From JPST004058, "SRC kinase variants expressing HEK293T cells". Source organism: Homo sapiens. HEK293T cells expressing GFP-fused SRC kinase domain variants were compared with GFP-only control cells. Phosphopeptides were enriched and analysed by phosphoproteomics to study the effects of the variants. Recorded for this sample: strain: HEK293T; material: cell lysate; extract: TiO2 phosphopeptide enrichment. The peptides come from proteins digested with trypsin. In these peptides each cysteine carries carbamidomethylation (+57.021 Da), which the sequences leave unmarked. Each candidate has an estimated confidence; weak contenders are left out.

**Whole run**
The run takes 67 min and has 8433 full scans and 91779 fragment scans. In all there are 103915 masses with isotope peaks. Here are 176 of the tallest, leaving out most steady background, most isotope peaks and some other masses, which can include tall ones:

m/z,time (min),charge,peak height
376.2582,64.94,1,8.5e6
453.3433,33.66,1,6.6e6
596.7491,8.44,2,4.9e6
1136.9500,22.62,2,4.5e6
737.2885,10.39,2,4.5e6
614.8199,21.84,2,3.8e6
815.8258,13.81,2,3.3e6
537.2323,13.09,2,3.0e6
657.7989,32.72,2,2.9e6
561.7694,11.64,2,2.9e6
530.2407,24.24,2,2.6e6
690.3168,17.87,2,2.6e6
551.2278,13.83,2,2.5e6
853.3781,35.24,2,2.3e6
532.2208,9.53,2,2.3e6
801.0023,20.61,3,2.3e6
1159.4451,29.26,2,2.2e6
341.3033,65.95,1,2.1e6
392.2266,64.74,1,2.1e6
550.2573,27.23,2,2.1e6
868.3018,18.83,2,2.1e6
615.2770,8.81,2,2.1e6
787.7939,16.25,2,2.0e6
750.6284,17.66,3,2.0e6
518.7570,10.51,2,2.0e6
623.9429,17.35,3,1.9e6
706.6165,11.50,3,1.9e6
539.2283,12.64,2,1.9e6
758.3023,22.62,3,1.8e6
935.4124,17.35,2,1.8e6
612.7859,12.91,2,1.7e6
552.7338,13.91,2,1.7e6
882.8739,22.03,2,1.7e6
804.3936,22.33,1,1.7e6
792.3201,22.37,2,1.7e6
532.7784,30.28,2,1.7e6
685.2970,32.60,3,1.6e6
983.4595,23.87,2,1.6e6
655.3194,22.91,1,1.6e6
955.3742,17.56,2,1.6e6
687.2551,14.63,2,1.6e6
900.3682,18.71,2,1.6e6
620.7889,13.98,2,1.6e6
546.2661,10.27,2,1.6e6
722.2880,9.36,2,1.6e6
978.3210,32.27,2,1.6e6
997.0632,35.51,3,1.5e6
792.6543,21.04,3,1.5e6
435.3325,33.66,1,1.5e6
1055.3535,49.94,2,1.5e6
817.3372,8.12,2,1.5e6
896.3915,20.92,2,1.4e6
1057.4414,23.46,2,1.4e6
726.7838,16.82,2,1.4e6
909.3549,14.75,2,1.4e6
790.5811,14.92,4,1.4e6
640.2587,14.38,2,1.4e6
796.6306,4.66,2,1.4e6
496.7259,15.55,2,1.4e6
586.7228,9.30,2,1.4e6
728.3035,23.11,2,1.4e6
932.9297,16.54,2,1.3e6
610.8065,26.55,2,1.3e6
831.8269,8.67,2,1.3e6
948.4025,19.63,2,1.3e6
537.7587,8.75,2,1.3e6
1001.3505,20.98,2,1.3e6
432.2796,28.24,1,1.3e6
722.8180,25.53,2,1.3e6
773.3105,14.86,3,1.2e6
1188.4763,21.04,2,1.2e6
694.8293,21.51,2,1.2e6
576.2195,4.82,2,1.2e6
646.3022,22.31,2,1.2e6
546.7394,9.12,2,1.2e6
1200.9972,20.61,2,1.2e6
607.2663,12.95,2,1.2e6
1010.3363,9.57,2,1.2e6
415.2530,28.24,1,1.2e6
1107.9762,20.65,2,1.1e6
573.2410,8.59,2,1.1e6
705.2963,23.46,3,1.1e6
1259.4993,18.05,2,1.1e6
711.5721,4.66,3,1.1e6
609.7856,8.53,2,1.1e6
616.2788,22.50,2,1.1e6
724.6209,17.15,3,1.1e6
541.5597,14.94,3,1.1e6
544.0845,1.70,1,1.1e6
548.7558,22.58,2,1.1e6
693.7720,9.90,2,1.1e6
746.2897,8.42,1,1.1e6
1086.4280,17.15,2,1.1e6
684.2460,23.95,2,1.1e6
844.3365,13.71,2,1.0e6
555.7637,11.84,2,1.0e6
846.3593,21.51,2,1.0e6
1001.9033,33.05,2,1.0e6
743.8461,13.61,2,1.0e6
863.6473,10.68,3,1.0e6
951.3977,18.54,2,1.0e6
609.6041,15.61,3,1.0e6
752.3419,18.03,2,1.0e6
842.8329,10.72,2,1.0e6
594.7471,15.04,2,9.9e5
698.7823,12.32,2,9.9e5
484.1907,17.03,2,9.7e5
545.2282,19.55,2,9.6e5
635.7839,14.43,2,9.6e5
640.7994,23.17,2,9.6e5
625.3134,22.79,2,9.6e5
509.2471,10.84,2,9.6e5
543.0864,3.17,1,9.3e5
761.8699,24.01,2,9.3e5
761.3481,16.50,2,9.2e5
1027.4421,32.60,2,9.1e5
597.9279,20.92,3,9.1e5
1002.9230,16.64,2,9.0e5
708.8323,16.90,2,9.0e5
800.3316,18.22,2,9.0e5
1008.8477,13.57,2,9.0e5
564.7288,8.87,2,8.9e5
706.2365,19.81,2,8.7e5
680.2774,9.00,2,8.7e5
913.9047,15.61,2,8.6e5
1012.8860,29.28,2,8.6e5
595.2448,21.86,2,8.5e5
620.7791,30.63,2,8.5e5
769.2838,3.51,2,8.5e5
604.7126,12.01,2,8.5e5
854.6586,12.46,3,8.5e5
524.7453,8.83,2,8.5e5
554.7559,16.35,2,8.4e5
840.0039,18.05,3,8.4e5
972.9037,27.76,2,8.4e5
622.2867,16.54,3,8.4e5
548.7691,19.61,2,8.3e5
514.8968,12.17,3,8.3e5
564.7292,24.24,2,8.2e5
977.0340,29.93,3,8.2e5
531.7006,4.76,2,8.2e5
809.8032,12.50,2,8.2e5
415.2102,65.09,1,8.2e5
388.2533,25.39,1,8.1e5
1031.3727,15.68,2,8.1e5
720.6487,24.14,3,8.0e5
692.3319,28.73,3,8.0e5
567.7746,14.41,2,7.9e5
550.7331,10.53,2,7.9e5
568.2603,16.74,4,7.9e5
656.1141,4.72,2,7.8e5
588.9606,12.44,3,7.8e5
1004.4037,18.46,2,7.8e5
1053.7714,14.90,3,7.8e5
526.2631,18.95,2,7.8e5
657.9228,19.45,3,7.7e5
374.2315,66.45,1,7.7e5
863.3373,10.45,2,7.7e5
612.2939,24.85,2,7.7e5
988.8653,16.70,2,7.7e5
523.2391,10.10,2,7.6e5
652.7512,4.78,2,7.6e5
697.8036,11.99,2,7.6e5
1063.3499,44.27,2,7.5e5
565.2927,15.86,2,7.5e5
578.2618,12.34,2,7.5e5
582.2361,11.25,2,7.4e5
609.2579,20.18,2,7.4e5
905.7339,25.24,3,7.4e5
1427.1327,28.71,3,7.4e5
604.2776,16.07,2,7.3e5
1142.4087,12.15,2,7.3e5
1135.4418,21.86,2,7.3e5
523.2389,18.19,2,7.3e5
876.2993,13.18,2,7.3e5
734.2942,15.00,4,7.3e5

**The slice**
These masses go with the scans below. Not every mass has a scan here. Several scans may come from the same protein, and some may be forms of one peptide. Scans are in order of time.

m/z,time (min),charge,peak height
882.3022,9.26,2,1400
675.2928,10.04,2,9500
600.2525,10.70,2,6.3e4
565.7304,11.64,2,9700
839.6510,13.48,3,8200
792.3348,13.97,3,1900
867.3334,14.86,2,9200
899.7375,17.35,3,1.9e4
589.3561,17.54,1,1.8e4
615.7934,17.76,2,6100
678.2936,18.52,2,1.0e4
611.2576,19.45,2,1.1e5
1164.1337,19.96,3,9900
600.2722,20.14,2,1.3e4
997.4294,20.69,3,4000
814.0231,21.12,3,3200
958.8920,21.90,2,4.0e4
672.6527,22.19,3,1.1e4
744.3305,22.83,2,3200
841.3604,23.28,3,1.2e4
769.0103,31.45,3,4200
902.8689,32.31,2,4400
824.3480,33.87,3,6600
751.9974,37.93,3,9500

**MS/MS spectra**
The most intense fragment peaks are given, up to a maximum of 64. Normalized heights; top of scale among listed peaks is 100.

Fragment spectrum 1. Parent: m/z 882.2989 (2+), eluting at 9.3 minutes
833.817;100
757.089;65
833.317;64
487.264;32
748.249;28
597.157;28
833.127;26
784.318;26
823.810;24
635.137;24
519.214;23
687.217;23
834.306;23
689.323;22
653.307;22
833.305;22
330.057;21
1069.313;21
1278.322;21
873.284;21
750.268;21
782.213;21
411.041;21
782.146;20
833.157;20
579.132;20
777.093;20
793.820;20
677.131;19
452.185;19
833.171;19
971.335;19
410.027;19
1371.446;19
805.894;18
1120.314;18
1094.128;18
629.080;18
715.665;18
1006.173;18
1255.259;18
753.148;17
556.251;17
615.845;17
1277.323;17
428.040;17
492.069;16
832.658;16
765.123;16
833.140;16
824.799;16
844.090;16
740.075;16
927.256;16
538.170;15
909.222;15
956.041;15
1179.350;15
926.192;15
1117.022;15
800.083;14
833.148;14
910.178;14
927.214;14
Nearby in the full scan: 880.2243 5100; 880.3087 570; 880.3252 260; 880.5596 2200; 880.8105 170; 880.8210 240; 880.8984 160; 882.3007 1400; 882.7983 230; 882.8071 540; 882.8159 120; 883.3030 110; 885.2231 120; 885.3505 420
Peptide: (pyro)-QRS(ph)DQDS(ph)DSDQPSR
Assignment confidence: fairly high, 90%
Close rivals: n/a
Interpreted peaks:
487.264  y4
689.323  y6 +SD
971.335  y8 +S(ph)D
1277.323  b10
452.185  b4-H3PO4
1179.350  b10-H3PO4
833.305  precursor-H3PO4^2+
873.284  precursor-H2O^2+
1278.322  b10 isotope

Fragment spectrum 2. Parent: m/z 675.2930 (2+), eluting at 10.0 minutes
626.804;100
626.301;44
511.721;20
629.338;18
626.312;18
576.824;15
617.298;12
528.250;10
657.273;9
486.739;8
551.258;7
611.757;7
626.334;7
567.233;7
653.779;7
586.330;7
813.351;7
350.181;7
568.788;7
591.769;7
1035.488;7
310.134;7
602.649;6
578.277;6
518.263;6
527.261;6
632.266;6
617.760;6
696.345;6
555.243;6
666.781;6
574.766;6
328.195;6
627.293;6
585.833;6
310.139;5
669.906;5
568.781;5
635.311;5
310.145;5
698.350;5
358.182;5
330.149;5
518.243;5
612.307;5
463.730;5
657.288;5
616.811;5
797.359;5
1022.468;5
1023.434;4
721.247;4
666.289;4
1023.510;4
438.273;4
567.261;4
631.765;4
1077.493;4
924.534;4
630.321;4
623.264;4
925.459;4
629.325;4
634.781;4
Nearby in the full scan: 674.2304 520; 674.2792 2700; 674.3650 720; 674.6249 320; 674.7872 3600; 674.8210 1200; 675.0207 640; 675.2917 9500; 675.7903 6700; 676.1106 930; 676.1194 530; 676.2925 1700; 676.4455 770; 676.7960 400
Peptide: PTEPES(ph)PKNDR
Assignment confidence: high, 99%
Close rivals: n/a
Interpreted peaks:
629.338  y5
511.721  y8^2+ +PES(ph)
721.247  b6
612.307  y5-NH3
698.350  y6-H3PO4
527.261  y9-H3PO4^2+
567.233  y9-H2O^2+
617.760  y10-H2O^2+
310.139  b3-H2O
623.264  b6-H3PO4
1077.493  b10-H3PO4
626.301  precursor-H3PO4^2+
666.289  precursor-H2O^2+
666.781  precursor-NH3^2+

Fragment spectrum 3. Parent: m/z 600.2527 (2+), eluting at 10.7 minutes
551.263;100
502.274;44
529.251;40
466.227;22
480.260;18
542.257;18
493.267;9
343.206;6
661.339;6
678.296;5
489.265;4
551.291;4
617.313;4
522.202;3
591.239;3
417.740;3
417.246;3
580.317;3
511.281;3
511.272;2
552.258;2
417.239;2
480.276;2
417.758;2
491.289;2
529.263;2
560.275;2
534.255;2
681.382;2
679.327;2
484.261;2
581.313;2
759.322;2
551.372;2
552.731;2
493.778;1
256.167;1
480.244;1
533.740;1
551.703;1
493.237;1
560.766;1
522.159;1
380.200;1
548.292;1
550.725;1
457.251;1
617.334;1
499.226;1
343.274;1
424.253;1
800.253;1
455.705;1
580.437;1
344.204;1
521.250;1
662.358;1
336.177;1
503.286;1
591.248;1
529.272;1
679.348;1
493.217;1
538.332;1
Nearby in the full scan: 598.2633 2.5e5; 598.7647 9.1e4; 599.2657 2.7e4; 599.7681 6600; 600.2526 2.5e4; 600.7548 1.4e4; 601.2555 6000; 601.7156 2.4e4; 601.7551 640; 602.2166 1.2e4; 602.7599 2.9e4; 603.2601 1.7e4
Peptide: TS(ph)PRPAS(ph)PAR
Assignment confidence: fairly high, 85%
Close rivals: none of these (very low, 15%)
Interpreted peaks:
343.206  y3 +PAR
678.296  y6 +PAS(ph)
466.227  y8^2+ +PR
522.202  b4
580.317  y6-H3PO4
417.239  y8-H3PO4^2+
759.322  b7-H3PO4
551.263  precursor-H3PO4^2+
591.248  precursor-H2O^2+

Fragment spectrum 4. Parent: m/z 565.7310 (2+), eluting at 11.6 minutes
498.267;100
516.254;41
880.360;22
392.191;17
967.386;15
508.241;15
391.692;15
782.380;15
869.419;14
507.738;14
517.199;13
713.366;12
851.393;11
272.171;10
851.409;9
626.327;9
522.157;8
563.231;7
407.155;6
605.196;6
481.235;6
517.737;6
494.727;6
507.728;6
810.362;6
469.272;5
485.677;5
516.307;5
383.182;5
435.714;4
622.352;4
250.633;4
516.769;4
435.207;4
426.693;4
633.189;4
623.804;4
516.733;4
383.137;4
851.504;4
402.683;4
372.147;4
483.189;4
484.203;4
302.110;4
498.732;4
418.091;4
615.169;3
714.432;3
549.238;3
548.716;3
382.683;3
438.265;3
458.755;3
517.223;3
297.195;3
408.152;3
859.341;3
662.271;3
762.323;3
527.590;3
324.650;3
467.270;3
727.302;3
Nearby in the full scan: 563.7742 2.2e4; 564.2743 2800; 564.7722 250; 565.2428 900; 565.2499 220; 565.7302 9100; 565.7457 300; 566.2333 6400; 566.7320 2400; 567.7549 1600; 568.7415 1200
Peptide: YSS(ph)SQPEPR
Assignment confidence: fairly high, 90%
Close rivals: YSSS(ph)QPEPR (very low, 10%)
Interpreted peaks (first sequence):
272.171  y2 +PR
498.267  y4 +PE
626.327  y5 +Q
713.366  y6 +S
880.360  y7 +S(ph)
967.386  y8 +S
484.203  y8^2+
633.189  b5
481.235  y4-NH3
782.380  y7-H3PO4
391.692  y7-H3PO4^2+
869.419  y8-H3PO4
435.207  y8-H3PO4^2+
407.155  b4-H3PO4
615.169  b5-H2O
605.196  a5
516.733  precursor-H3PO4^2+

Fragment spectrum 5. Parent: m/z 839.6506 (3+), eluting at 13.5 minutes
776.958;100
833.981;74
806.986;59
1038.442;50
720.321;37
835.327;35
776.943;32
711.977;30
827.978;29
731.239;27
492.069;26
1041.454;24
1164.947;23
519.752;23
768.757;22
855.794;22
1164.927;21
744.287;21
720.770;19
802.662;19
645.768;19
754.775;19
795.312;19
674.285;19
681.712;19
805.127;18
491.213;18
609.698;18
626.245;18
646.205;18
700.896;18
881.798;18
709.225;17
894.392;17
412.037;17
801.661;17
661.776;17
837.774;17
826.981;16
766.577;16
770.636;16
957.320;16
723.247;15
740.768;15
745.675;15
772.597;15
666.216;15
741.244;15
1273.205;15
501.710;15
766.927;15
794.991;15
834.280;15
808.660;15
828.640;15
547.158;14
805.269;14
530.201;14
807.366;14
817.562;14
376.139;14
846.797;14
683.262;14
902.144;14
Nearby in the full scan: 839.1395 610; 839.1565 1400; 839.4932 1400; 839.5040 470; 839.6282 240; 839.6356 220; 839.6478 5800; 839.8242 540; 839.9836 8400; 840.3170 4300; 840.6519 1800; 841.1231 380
Peptide: STPES(ph)GDSDKES(ph)VGSSSTSNEGGR
Assignment confidence: very low, 20%
Close rivals: STPES(ph)GDS(ph)DKESVGSSSTSNEGGR (very low, 20%); STPESGDS(ph)DKES(ph)VGSSSTSNEGGR (very low, 10%); S(ph)TPESGDSDKES(ph)VGSSSTSNEGGR (very low, 5%); none of these (low, 45%)
Interpreted peaks (first sequence):
720.321  y7
807.366  y8 +S
894.392  y9 +S
491.213  y10^2+ +S
1038.442  y11 +G
1164.927  y22^2+
776.958  y22^3+
768.757  b14^2+
855.794  b16^2+ +SS
681.712  b12-H2O^2+
731.239  b13-H2O^2+
846.797  b16-H2O^2+
806.986  precursor-H3PO4^3+
833.981  precursor-NH3^3+

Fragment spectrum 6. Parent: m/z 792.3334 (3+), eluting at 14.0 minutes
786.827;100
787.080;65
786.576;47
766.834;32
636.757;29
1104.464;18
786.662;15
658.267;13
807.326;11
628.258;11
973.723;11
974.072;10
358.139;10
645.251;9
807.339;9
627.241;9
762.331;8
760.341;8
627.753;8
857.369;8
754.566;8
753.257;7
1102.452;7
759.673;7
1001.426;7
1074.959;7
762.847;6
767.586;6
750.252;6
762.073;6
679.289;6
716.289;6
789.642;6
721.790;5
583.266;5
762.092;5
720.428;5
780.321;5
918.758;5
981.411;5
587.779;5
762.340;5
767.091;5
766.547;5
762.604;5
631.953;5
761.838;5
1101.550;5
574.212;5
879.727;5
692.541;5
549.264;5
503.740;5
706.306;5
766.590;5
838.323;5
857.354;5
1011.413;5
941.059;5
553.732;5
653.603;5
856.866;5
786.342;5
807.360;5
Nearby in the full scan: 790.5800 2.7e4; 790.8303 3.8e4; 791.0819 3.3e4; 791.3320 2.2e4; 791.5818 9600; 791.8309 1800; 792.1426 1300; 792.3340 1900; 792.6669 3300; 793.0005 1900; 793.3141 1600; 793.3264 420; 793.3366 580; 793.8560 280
Peptide: EVM(ox)ESAVGNSSGSGQNEES(ph)PRK
Assignment confidence: low, 55%
Close rivals: none of these (low, 45%)
Interpreted peaks:
721.790  y13^2+
807.326  y15^2+ +GN
856.866  y16^2+ +V
762.331  b7
549.264  y4-H2O
679.289  y5-NH3
807.339  y6-H2O
553.732  y9-H2O^2+
358.139  b3-H2O
574.212  b5-H2O
645.251  b6-H2O
759.673  precursor-H3PO4^3+
786.342  precursor-H2O^3+
786.662  precursor-NH3^3+
857.369  y16^2+ isotope

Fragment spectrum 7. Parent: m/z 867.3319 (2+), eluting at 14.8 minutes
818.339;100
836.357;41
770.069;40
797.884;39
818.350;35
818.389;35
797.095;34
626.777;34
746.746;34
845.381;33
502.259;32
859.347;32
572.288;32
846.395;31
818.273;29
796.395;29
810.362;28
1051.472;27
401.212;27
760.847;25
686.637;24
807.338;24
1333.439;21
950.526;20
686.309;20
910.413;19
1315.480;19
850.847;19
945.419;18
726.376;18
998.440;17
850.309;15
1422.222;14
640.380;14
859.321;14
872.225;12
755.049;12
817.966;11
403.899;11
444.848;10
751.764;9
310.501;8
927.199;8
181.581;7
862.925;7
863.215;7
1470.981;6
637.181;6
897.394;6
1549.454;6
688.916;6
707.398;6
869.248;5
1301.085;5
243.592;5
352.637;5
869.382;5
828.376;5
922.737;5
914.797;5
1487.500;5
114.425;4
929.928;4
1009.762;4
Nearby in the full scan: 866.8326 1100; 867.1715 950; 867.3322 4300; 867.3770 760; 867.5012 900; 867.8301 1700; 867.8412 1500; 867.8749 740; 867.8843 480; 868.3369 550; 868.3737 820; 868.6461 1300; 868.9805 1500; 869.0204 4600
Peptide: HS(ph)NSSS(ph)GSLTNTPER
Assignment confidence: very low, 10%
Close rivals: HS(ph)NSS(ph)SGSLTNTPER (very low, 10%); HS(ph)NSSSGS(ph)LTNTPER (very low, 10%); HS(ph)NS(ph)SSGSLTNTPER (very low, 5%); none of these (medium, 65%)
Interpreted peaks (first sequence):
401.212  y3 +PER
502.259  y4 +T
1333.439  b12
818.339  precursor-H3PO4^2+

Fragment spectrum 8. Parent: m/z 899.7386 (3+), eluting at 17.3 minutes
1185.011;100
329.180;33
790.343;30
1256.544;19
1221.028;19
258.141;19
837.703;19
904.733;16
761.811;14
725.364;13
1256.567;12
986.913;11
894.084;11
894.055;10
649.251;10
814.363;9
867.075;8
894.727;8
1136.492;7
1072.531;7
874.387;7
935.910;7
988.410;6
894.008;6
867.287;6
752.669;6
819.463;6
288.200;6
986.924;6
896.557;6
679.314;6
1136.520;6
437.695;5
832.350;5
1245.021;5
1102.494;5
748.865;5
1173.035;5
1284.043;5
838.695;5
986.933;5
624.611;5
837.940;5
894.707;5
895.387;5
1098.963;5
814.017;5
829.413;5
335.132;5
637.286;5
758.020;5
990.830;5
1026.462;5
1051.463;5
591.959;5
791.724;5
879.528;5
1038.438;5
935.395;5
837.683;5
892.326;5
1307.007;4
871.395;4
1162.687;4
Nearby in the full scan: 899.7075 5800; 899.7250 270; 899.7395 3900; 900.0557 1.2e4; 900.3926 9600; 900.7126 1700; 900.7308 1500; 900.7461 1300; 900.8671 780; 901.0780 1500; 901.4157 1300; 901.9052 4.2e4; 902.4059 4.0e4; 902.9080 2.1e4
Peptide: SVAAPGNQPQPQPQQQS(ph)PEDDDRK
Assignment confidence: fairly high, 90%
Close rivals: n/a
Interpreted peaks:
874.387  y7
437.695  y7^2+
649.251  y10^2+ +QQS(ph)
761.811  y12^2+ +PQ
986.924  y16^2+
1136.492  y19^2+ +GNQ
1185.011  y20^2+ +P
814.017  y21^3+ +A
837.703  y22^3+ +A
258.141  b3 +SVA
329.180  b4 +A
725.364  b8
1098.963  y18-H2O^2+
867.075  precursor-H3PO4^3+
894.055  precursor-NH3^3+

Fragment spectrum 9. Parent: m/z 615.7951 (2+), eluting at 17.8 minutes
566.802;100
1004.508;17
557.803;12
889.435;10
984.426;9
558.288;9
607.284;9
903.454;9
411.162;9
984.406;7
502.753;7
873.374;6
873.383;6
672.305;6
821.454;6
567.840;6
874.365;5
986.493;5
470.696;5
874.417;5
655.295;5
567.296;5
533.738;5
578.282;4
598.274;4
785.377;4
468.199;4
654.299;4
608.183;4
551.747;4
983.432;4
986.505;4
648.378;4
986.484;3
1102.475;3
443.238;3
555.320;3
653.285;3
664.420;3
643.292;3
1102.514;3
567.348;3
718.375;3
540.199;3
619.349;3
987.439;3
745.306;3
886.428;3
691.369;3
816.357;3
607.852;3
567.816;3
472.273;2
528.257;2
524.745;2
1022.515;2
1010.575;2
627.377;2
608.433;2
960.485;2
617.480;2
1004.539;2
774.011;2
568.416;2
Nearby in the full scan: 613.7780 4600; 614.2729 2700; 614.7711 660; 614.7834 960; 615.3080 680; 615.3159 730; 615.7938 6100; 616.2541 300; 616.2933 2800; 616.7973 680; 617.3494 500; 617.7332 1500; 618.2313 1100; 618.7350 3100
Peptide: KTQGYLES(ph)PK
Assignment confidence: high, 99%
Close rivals: n/a
Interpreted peaks:
411.162  y3 +S(ph)PK
540.199  y4 +E
653.285  y5 +L
816.357  y6 +Y
873.374  y7 +G
1102.475  y9 +TQ
551.747  y9^2+
578.282  b5
691.369  b6 +L
555.320  y5-H3PO4
718.375  y6-H3PO4
903.454  y8-H3PO4
983.432  y8-H2O
984.406  y8-NH3
1004.508  y9-H3PO4
502.753  y9-H3PO4^2+
889.435  b8-H3PO4
986.493  b9-H3PO4
533.738  b9-H2O^2+
566.802  precursor-H3PO4^2+
607.284  precursor-NH3^2+

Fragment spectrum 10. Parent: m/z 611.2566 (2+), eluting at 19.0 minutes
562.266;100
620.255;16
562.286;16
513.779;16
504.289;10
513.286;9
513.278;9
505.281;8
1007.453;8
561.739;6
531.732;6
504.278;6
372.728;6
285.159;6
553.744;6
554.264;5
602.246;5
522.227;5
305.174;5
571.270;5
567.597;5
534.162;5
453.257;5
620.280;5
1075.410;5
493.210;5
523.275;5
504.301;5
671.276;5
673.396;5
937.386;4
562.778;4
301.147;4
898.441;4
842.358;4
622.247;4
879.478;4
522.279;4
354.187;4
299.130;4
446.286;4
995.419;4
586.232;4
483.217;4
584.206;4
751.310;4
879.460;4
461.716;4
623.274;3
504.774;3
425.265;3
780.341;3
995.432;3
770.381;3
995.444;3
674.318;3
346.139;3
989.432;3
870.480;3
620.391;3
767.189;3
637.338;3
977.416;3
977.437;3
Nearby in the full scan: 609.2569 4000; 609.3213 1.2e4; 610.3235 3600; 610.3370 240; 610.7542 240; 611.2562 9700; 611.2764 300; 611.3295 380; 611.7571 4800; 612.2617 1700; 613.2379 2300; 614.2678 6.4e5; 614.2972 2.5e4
Peptide: unidentified

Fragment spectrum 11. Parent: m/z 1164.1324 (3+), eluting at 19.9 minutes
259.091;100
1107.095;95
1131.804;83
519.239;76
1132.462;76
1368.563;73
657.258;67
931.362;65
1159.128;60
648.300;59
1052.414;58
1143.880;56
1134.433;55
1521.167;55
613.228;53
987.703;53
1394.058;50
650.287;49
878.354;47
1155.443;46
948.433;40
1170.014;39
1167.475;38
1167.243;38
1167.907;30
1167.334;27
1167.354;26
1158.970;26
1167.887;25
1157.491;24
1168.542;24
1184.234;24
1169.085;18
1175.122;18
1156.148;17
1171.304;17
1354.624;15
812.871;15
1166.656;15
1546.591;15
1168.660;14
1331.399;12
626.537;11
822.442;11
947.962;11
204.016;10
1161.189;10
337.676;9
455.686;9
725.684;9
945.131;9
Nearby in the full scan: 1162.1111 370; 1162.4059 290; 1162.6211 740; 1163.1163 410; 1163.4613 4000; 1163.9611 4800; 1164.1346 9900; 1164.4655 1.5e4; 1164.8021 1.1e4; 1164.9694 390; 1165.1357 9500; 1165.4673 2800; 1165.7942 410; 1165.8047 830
Peptide: unassigned

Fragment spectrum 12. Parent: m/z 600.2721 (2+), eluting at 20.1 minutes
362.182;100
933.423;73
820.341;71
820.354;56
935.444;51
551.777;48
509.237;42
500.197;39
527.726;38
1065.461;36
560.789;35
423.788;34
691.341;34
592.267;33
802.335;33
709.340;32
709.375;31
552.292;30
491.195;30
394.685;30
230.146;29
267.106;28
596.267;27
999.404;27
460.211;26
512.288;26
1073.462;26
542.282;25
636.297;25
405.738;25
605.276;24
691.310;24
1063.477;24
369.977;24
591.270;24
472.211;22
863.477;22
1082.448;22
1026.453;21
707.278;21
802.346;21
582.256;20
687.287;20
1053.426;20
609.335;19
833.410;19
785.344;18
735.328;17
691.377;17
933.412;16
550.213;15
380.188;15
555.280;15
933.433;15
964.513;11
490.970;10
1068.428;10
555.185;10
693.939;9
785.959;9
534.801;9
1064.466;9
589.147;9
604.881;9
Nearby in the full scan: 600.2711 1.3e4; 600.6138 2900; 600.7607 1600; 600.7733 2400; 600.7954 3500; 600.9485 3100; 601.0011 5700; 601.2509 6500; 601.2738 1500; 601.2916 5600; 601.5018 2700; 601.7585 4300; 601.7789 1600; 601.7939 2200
Peptide: HEIESLY(ph)TK
Assignment confidence: high, 98%
Close rivals: n/a
Interpreted peaks:
491.195  y3 +Y(ph)TK
691.310  y5 +SL
820.354  y6 +E
933.433  y7 +I
267.106  b2 +HE
380.188  b3 +I
509.237  b4 +E
596.267  b5 +S
709.340  b6 +L
1053.426  b8 +Y(ph)T
230.146  y2-H2O
802.335  y6-H2O
362.182  b3-H2O
691.341  b6-H2O
591.270  precursor-H2O^2+

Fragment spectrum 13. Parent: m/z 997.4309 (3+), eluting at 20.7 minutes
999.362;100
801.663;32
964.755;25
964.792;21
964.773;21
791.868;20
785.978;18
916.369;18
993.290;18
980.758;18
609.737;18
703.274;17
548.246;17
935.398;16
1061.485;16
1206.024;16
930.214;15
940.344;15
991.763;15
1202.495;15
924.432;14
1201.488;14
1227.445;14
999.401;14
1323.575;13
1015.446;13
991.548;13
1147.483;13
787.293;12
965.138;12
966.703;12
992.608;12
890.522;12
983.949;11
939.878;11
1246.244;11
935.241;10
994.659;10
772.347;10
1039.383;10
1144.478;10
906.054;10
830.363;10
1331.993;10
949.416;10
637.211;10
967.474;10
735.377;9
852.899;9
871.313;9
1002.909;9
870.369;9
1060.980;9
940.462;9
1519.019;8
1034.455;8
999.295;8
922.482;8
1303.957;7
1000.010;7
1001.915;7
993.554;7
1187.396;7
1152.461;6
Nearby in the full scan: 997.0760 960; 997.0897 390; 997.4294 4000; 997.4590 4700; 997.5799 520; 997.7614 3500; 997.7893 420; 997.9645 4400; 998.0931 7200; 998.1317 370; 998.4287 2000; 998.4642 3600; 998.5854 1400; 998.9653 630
Peptide: no peptide assigned

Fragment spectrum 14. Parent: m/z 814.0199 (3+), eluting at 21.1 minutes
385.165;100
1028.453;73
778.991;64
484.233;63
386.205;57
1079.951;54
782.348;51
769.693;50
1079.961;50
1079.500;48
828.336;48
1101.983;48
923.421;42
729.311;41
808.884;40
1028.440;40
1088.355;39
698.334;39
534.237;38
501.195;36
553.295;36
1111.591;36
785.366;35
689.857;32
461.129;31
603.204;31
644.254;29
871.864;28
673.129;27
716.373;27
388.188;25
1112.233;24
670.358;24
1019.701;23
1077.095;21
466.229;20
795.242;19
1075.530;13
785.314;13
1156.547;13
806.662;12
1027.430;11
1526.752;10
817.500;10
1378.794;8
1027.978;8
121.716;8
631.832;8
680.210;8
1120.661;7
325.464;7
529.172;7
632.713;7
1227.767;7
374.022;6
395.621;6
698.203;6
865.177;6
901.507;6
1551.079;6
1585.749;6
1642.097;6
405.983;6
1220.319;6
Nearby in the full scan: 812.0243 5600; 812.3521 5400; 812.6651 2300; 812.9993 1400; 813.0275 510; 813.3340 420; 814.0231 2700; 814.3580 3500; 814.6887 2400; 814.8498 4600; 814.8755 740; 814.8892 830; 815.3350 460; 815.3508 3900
Peptide: DPATVDVSGTGRPSPQNEGCTS(ph)K
Assignment confidence: medium, 65%
Close rivals: DPATVDVSGTGRPSPQNEGCT(ph)SK (very low, 20%); none of these (very low, 15%)
Interpreted peaks (first sequence):
828.336  y15^2+
871.864  y16^2+ +S
1028.440  y19^2+ +VDV
385.165  b4
484.233  b5 +V
698.334  b7 +DV
785.366  b8 +S
1156.547  b12
534.237  y5-H3PO4
466.229  b5-H2O

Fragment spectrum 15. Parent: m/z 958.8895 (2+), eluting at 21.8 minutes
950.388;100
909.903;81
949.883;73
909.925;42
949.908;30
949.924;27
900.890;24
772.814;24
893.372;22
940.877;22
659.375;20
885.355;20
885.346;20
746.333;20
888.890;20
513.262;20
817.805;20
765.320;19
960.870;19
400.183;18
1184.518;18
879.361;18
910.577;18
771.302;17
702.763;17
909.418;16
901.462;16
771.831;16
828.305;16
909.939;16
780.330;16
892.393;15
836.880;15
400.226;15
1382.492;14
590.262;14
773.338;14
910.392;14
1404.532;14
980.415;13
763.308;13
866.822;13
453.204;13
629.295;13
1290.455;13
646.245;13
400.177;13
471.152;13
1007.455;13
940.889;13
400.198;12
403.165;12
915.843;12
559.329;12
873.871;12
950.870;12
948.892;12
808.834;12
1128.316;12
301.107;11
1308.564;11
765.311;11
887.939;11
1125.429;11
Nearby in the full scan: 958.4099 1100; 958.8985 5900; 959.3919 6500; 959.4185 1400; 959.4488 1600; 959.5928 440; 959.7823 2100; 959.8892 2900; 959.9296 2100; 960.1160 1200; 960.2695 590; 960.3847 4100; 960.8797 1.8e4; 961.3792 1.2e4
Peptide: DGQVINET(ph)SQHHDDLE
Assignment confidence: medium, 80%
Close rivals: DGQVINETS(ph)QHHDDLE (very low, 20%)
Interpreted peaks (first sequence):
765.320  y6
893.372  y7 +Q
980.415  y8 +S
1290.455  y10 +ET(ph)
1404.532  y11 +N
702.763  y11^2+
808.834  y13^2+ +VI
400.183  b4
513.262  b5 +I
771.302  b13^2+
885.355  b15^2+ +DL
909.903  precursor-H3PO4^2+
949.883  precursor-H2O^2+
950.388  precursor-NH3^2+

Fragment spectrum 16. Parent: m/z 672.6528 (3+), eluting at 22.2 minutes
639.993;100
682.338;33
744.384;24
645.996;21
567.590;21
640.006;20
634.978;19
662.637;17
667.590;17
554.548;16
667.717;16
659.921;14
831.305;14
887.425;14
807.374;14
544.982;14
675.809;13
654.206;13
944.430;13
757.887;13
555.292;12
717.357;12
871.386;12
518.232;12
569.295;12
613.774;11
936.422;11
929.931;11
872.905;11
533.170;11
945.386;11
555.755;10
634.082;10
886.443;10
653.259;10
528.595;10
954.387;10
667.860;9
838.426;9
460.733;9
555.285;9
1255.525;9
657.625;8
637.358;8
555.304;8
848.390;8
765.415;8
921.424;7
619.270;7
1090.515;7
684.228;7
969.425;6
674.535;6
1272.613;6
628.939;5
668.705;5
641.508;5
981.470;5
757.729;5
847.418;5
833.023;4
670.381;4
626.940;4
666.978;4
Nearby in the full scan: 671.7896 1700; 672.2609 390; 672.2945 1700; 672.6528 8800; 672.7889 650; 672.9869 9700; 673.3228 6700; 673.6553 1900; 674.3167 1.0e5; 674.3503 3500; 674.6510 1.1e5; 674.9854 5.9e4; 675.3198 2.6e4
Peptide: SRIES(ph)PERTDVYVEQK
Assignment confidence: medium, 70%
Close rivals: S(ph)RIESPERTDVYVEQK (very low, 30%)
Interpreted peaks (first sequence):
765.415  y6
981.470  y8 +TD
569.295  y9^2+ +R
682.338  y11^2+ +PE
653.259  b5
518.232  b8^2+ +PER
675.809  b11^2+ +TDV
871.386  b14^2+ +YVE
555.292  b5-H3PO4
757.887  b13-H3PO4^2+
886.443  b15-H3PO4^2+
639.993  precursor-H3PO4^3+
666.978  precursor-NH3^3+

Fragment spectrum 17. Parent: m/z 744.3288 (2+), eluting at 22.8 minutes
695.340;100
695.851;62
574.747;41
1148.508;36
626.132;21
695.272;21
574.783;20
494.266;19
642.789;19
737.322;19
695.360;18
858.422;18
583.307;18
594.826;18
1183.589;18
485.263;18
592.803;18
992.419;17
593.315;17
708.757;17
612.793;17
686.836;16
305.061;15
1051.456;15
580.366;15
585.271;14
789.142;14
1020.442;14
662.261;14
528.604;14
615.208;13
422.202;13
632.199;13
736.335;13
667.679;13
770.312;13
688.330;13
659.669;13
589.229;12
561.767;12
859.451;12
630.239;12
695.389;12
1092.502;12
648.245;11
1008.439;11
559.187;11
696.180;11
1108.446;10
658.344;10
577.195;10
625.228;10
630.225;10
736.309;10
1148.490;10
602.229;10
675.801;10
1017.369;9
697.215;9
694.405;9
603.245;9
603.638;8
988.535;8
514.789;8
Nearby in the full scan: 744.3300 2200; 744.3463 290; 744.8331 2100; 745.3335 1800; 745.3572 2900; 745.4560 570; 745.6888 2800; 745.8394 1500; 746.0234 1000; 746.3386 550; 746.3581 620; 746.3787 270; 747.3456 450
Peptide: HS(ph)PEVEAGEPSLR
Assignment confidence: fairly high, 90%
Close rivals: n/a
Interpreted peaks:
658.344  y6
858.422  y8 +EA
1183.589  y11 +PEV
675.801  y12^2+ +S(ph)
305.061  b2 +HS(ph)
630.225  b5 +PEV
583.307  y5-H2O
602.229  a5
695.340  precursor-H3PO4^2+

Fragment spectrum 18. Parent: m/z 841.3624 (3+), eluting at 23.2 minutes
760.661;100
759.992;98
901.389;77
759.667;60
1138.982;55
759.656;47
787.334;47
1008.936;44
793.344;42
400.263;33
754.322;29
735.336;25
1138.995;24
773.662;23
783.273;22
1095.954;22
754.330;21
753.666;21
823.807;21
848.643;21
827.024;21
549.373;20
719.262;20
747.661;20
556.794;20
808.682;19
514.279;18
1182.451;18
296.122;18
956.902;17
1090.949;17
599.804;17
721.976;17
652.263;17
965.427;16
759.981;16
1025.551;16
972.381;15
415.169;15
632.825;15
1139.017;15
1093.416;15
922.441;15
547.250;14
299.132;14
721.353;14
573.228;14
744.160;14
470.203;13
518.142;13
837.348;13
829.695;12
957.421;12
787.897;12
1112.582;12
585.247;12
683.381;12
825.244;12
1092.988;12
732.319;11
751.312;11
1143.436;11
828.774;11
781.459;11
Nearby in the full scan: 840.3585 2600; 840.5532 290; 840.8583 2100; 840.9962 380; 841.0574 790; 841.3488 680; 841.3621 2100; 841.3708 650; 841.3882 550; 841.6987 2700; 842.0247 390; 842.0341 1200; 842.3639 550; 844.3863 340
Peptide: GSTPYSQDSAY(ph)SSSTTSTSFKPR
Assignment confidence: low, 60%
Close rivals: GSTPYSQDSAYSSSTTS(ph)TSFKPR (very low, 5%); GSTPYSQDSAYS(ph)SSTTSTSFKPR (very low, 5%); none of these (very low, 30%)
Interpreted peaks (first sequence):
400.263  y3 +KPR
599.804  y11^2+
901.389  y16^2+
965.427  y17^2+ +Q
1008.936  y18^2+ +S
1138.995  y20^2+ +PY
759.667  y20^3+
793.344  y21^3+ +T
956.902  y17-NH3^2+

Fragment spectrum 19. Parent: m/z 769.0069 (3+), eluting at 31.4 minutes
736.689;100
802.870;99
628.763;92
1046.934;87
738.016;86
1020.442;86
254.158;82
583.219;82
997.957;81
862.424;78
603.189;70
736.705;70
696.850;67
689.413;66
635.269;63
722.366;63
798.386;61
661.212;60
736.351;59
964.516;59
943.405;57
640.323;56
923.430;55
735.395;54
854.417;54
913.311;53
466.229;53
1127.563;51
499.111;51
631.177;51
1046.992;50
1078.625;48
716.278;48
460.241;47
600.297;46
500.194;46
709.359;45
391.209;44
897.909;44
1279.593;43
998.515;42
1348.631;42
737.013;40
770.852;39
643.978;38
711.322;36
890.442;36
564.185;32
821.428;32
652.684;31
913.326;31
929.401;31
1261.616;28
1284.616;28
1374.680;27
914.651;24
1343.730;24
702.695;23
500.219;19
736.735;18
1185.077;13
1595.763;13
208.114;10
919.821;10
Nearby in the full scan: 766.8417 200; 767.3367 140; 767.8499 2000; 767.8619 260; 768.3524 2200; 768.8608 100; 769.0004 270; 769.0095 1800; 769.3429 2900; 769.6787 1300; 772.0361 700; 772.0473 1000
Peptide: VISDS(ph)ESDIGGSDVEFKPDTK
Assignment confidence: very low, 35%
Close rivals: VISDSES(ph)DIGGSDVEFKPDTK (very low, 25%); VIS(ph)DSESDIGGSDVEFKPDTK (very low, 20%); VISDSESDIGGS(ph)DVEFKPDTK (very low, 10%)
Interpreted peaks (first sequence):
460.241  y4
735.395  y6 +FK
1279.593  y12
640.323  y12^2+
696.850  y13^2+ +I
1046.934  y19^2+
913.326  b8
1261.616  y12-H2O
1374.680  y13-H2O
997.957  y19-H3PO4^2+
1020.442  b19-H2O^2+
736.351  precursor-H3PO4^3+
499.111  internal SDS(ph)E
736.689  precursor-H3PO4^3+ isotope

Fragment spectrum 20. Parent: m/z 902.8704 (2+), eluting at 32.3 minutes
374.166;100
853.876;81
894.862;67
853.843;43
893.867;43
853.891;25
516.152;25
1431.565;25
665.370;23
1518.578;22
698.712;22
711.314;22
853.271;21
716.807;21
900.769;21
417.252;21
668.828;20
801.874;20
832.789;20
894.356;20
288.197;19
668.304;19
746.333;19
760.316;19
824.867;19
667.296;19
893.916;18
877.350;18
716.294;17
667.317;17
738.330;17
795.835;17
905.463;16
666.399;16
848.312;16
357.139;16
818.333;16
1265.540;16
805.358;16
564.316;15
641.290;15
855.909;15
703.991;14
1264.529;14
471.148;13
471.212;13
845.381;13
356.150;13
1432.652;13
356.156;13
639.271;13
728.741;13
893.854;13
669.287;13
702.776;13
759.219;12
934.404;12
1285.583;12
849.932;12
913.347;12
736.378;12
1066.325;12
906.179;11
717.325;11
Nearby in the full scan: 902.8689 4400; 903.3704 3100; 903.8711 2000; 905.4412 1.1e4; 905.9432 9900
Peptide: SQASPS(ph)EDEETFELR
Assignment confidence: fairly high, 90%
Close rivals: SQASPSEDEET(ph)FELR (very low, 10%)
Interpreted peaks (first sequence):
417.252  y3 +ELR
564.316  y4 +F
665.370  y5 +T
1431.565  y11
716.294  y11^2+
1518.578  y12 +S
374.166  b4
471.212  b5 +P
667.296  y11-H3PO4^2+
746.333  y13-H3PO4^2+
356.156  b4-H2O
357.139  b4-NH3
669.287  b7-H3PO4
913.347  b9-H3PO4
853.876  precursor-H3PO4^2+
893.867  precursor-H2O^2+
894.356  precursor-NH3^2+

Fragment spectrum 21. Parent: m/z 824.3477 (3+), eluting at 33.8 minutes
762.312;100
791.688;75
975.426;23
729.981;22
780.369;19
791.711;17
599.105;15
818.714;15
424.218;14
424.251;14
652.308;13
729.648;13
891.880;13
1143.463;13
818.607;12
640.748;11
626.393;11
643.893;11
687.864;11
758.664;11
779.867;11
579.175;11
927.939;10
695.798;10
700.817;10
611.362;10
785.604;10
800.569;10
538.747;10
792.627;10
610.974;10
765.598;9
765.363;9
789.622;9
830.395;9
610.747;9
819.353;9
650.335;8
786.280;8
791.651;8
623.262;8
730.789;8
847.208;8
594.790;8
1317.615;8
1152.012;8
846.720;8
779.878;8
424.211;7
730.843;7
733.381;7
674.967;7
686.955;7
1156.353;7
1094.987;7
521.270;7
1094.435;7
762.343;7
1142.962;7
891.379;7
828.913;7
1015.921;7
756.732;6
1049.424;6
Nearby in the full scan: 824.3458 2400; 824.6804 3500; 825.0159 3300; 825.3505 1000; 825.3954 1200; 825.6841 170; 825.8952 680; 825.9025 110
Peptide: VSPAS(ph)PAGSPSADFAVHGES(ph)LGDR
Assignment confidence: very low, 35%
Close rivals: VSPAS(ph)PAGS(ph)PSADFAVHGESLGDR (very low, 25%); VSPAS(ph)PAGSPS(ph)ADFAVHGESLGDR (very low, 15%); VS(ph)PASPAGSPSADFAVHGES(ph)LGDR (very low, 5%); none of these (very low, 20%)
Interpreted peaks (first sequence):
1049.424  y9
819.353  y15^2+
891.379  y17^2+ +GS
975.426  y19^2+ +PA
1094.435  y21^2+ +AS(ph)
1142.962  y22^2+ +P
762.312  y14-NH3^2+
424.218  b5-H3PO4
521.270  b6-H3PO4
791.688  precursor-H3PO4^3+
891.880  y17^2+ isotope
1143.463  y22^2+ isotope

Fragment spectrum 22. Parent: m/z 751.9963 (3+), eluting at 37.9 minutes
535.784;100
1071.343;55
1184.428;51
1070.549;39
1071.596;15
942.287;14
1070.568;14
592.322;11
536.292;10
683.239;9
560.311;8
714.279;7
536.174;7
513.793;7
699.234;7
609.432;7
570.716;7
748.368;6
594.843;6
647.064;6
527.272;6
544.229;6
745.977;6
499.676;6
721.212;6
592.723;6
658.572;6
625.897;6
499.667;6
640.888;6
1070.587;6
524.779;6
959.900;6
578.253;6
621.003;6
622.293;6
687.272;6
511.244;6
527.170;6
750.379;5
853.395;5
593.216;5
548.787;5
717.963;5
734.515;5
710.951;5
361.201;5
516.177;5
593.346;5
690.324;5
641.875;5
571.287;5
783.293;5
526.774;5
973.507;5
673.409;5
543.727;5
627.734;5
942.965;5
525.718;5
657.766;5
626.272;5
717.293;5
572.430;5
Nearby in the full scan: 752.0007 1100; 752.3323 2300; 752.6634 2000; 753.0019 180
Peptide: RDSS(ph)DDWEIPDGQITVGQR
Assignment confidence: low, 50%
Close rivals: RDS(ph)SDDWEIPDGQITVGQR (low, 40%)
Interpreted peaks (first sequence):
560.311  y5
673.409  y6 +I
973.507  y9 +DGQ
1070.568  y10 +P
535.784  y10^2+
592.322  y11^2+ +I
942.287  b7
1071.343  b8 +E
536.174  b8^2+
1184.428  b9 +I
592.723  b9^2+
526.774  y10-H2O^2+
527.272  y10-NH3^2+
527.170  b8-H2O^2+
543.727  b9-H3PO4^2+
544.229  b9-H3PO4^2+ isotope

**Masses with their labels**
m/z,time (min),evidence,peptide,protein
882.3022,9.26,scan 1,(pyro)-QRS(ph)DQDS(ph)DSDQPSR,CTR9
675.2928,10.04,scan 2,PTEPES(ph)PKNDR,TNIP1
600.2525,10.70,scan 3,TS(ph)PRPAS(ph)PAR,SETD1A
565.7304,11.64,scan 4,YSS(ph)SQPEPR (site uncertain),CHEK1
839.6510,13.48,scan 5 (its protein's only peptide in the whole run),STPES(ph)GDSDKES(ph)VGSSSTSNEGGR (only a guess),"OTUD7B, if the peptide is right (rests on one peptide)"
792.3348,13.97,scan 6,EVM(ox)ESAVGNSSGSGQNEES(ph)PRK (uncertain),"FBXO28, if the peptide is right"
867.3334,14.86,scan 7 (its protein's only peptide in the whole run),HS(ph)NSSS(ph)GSLTNTPER (only a guess),"MFSD14B, if the peptide is right (rests on one peptide)"
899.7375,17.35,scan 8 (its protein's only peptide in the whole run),SVAAPGNQPQPQPQQQS(ph)PEDDDRK,BATF3 (rests on one peptide)
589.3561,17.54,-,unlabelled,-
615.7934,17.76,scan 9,KTQGYLES(ph)PK,ATF7
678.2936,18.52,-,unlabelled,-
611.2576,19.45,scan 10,unlabelled,-
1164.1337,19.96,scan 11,unlabelled,-
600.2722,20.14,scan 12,HEIESLY(ph)TK,WNK1
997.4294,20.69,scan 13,unlabelled,-
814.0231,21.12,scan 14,DPATVDVSGTGRPSPQNEGCTS(ph)K (site uncertain),USPL1
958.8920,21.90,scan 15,DGQVINET(ph)SQHHDDLE (site uncertain),VIM
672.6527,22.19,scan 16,SRIES(ph)PERTDVYVEQK (site uncertain),ZBTB34
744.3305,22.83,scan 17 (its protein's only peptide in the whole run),HS(ph)PEVEAGEPSLR,STIL (rests on one peptide)
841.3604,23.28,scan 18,GSTPYSQDSAY(ph)SSSTTSTSFKPR (uncertain),"SETD1A, if the peptide is right"
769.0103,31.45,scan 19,VISDS(ph)ESDIGGSDVEFKPDTK (site uncertain),MSH6
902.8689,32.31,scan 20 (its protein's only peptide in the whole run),SQASPS(ph)EDEETFELR (site uncertain),TNFAIP1 (rests on one peptide)
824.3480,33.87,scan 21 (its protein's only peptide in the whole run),VSPAS(ph)PAGSPSADFAVHGES(ph)LGDR (only a guess),"ENTR1, if the peptide is right (rests on one peptide)"
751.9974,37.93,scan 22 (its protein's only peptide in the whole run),RDSS(ph)DDWEIPDGQITVGQR (site uncertain),BRAF (rests on one peptide)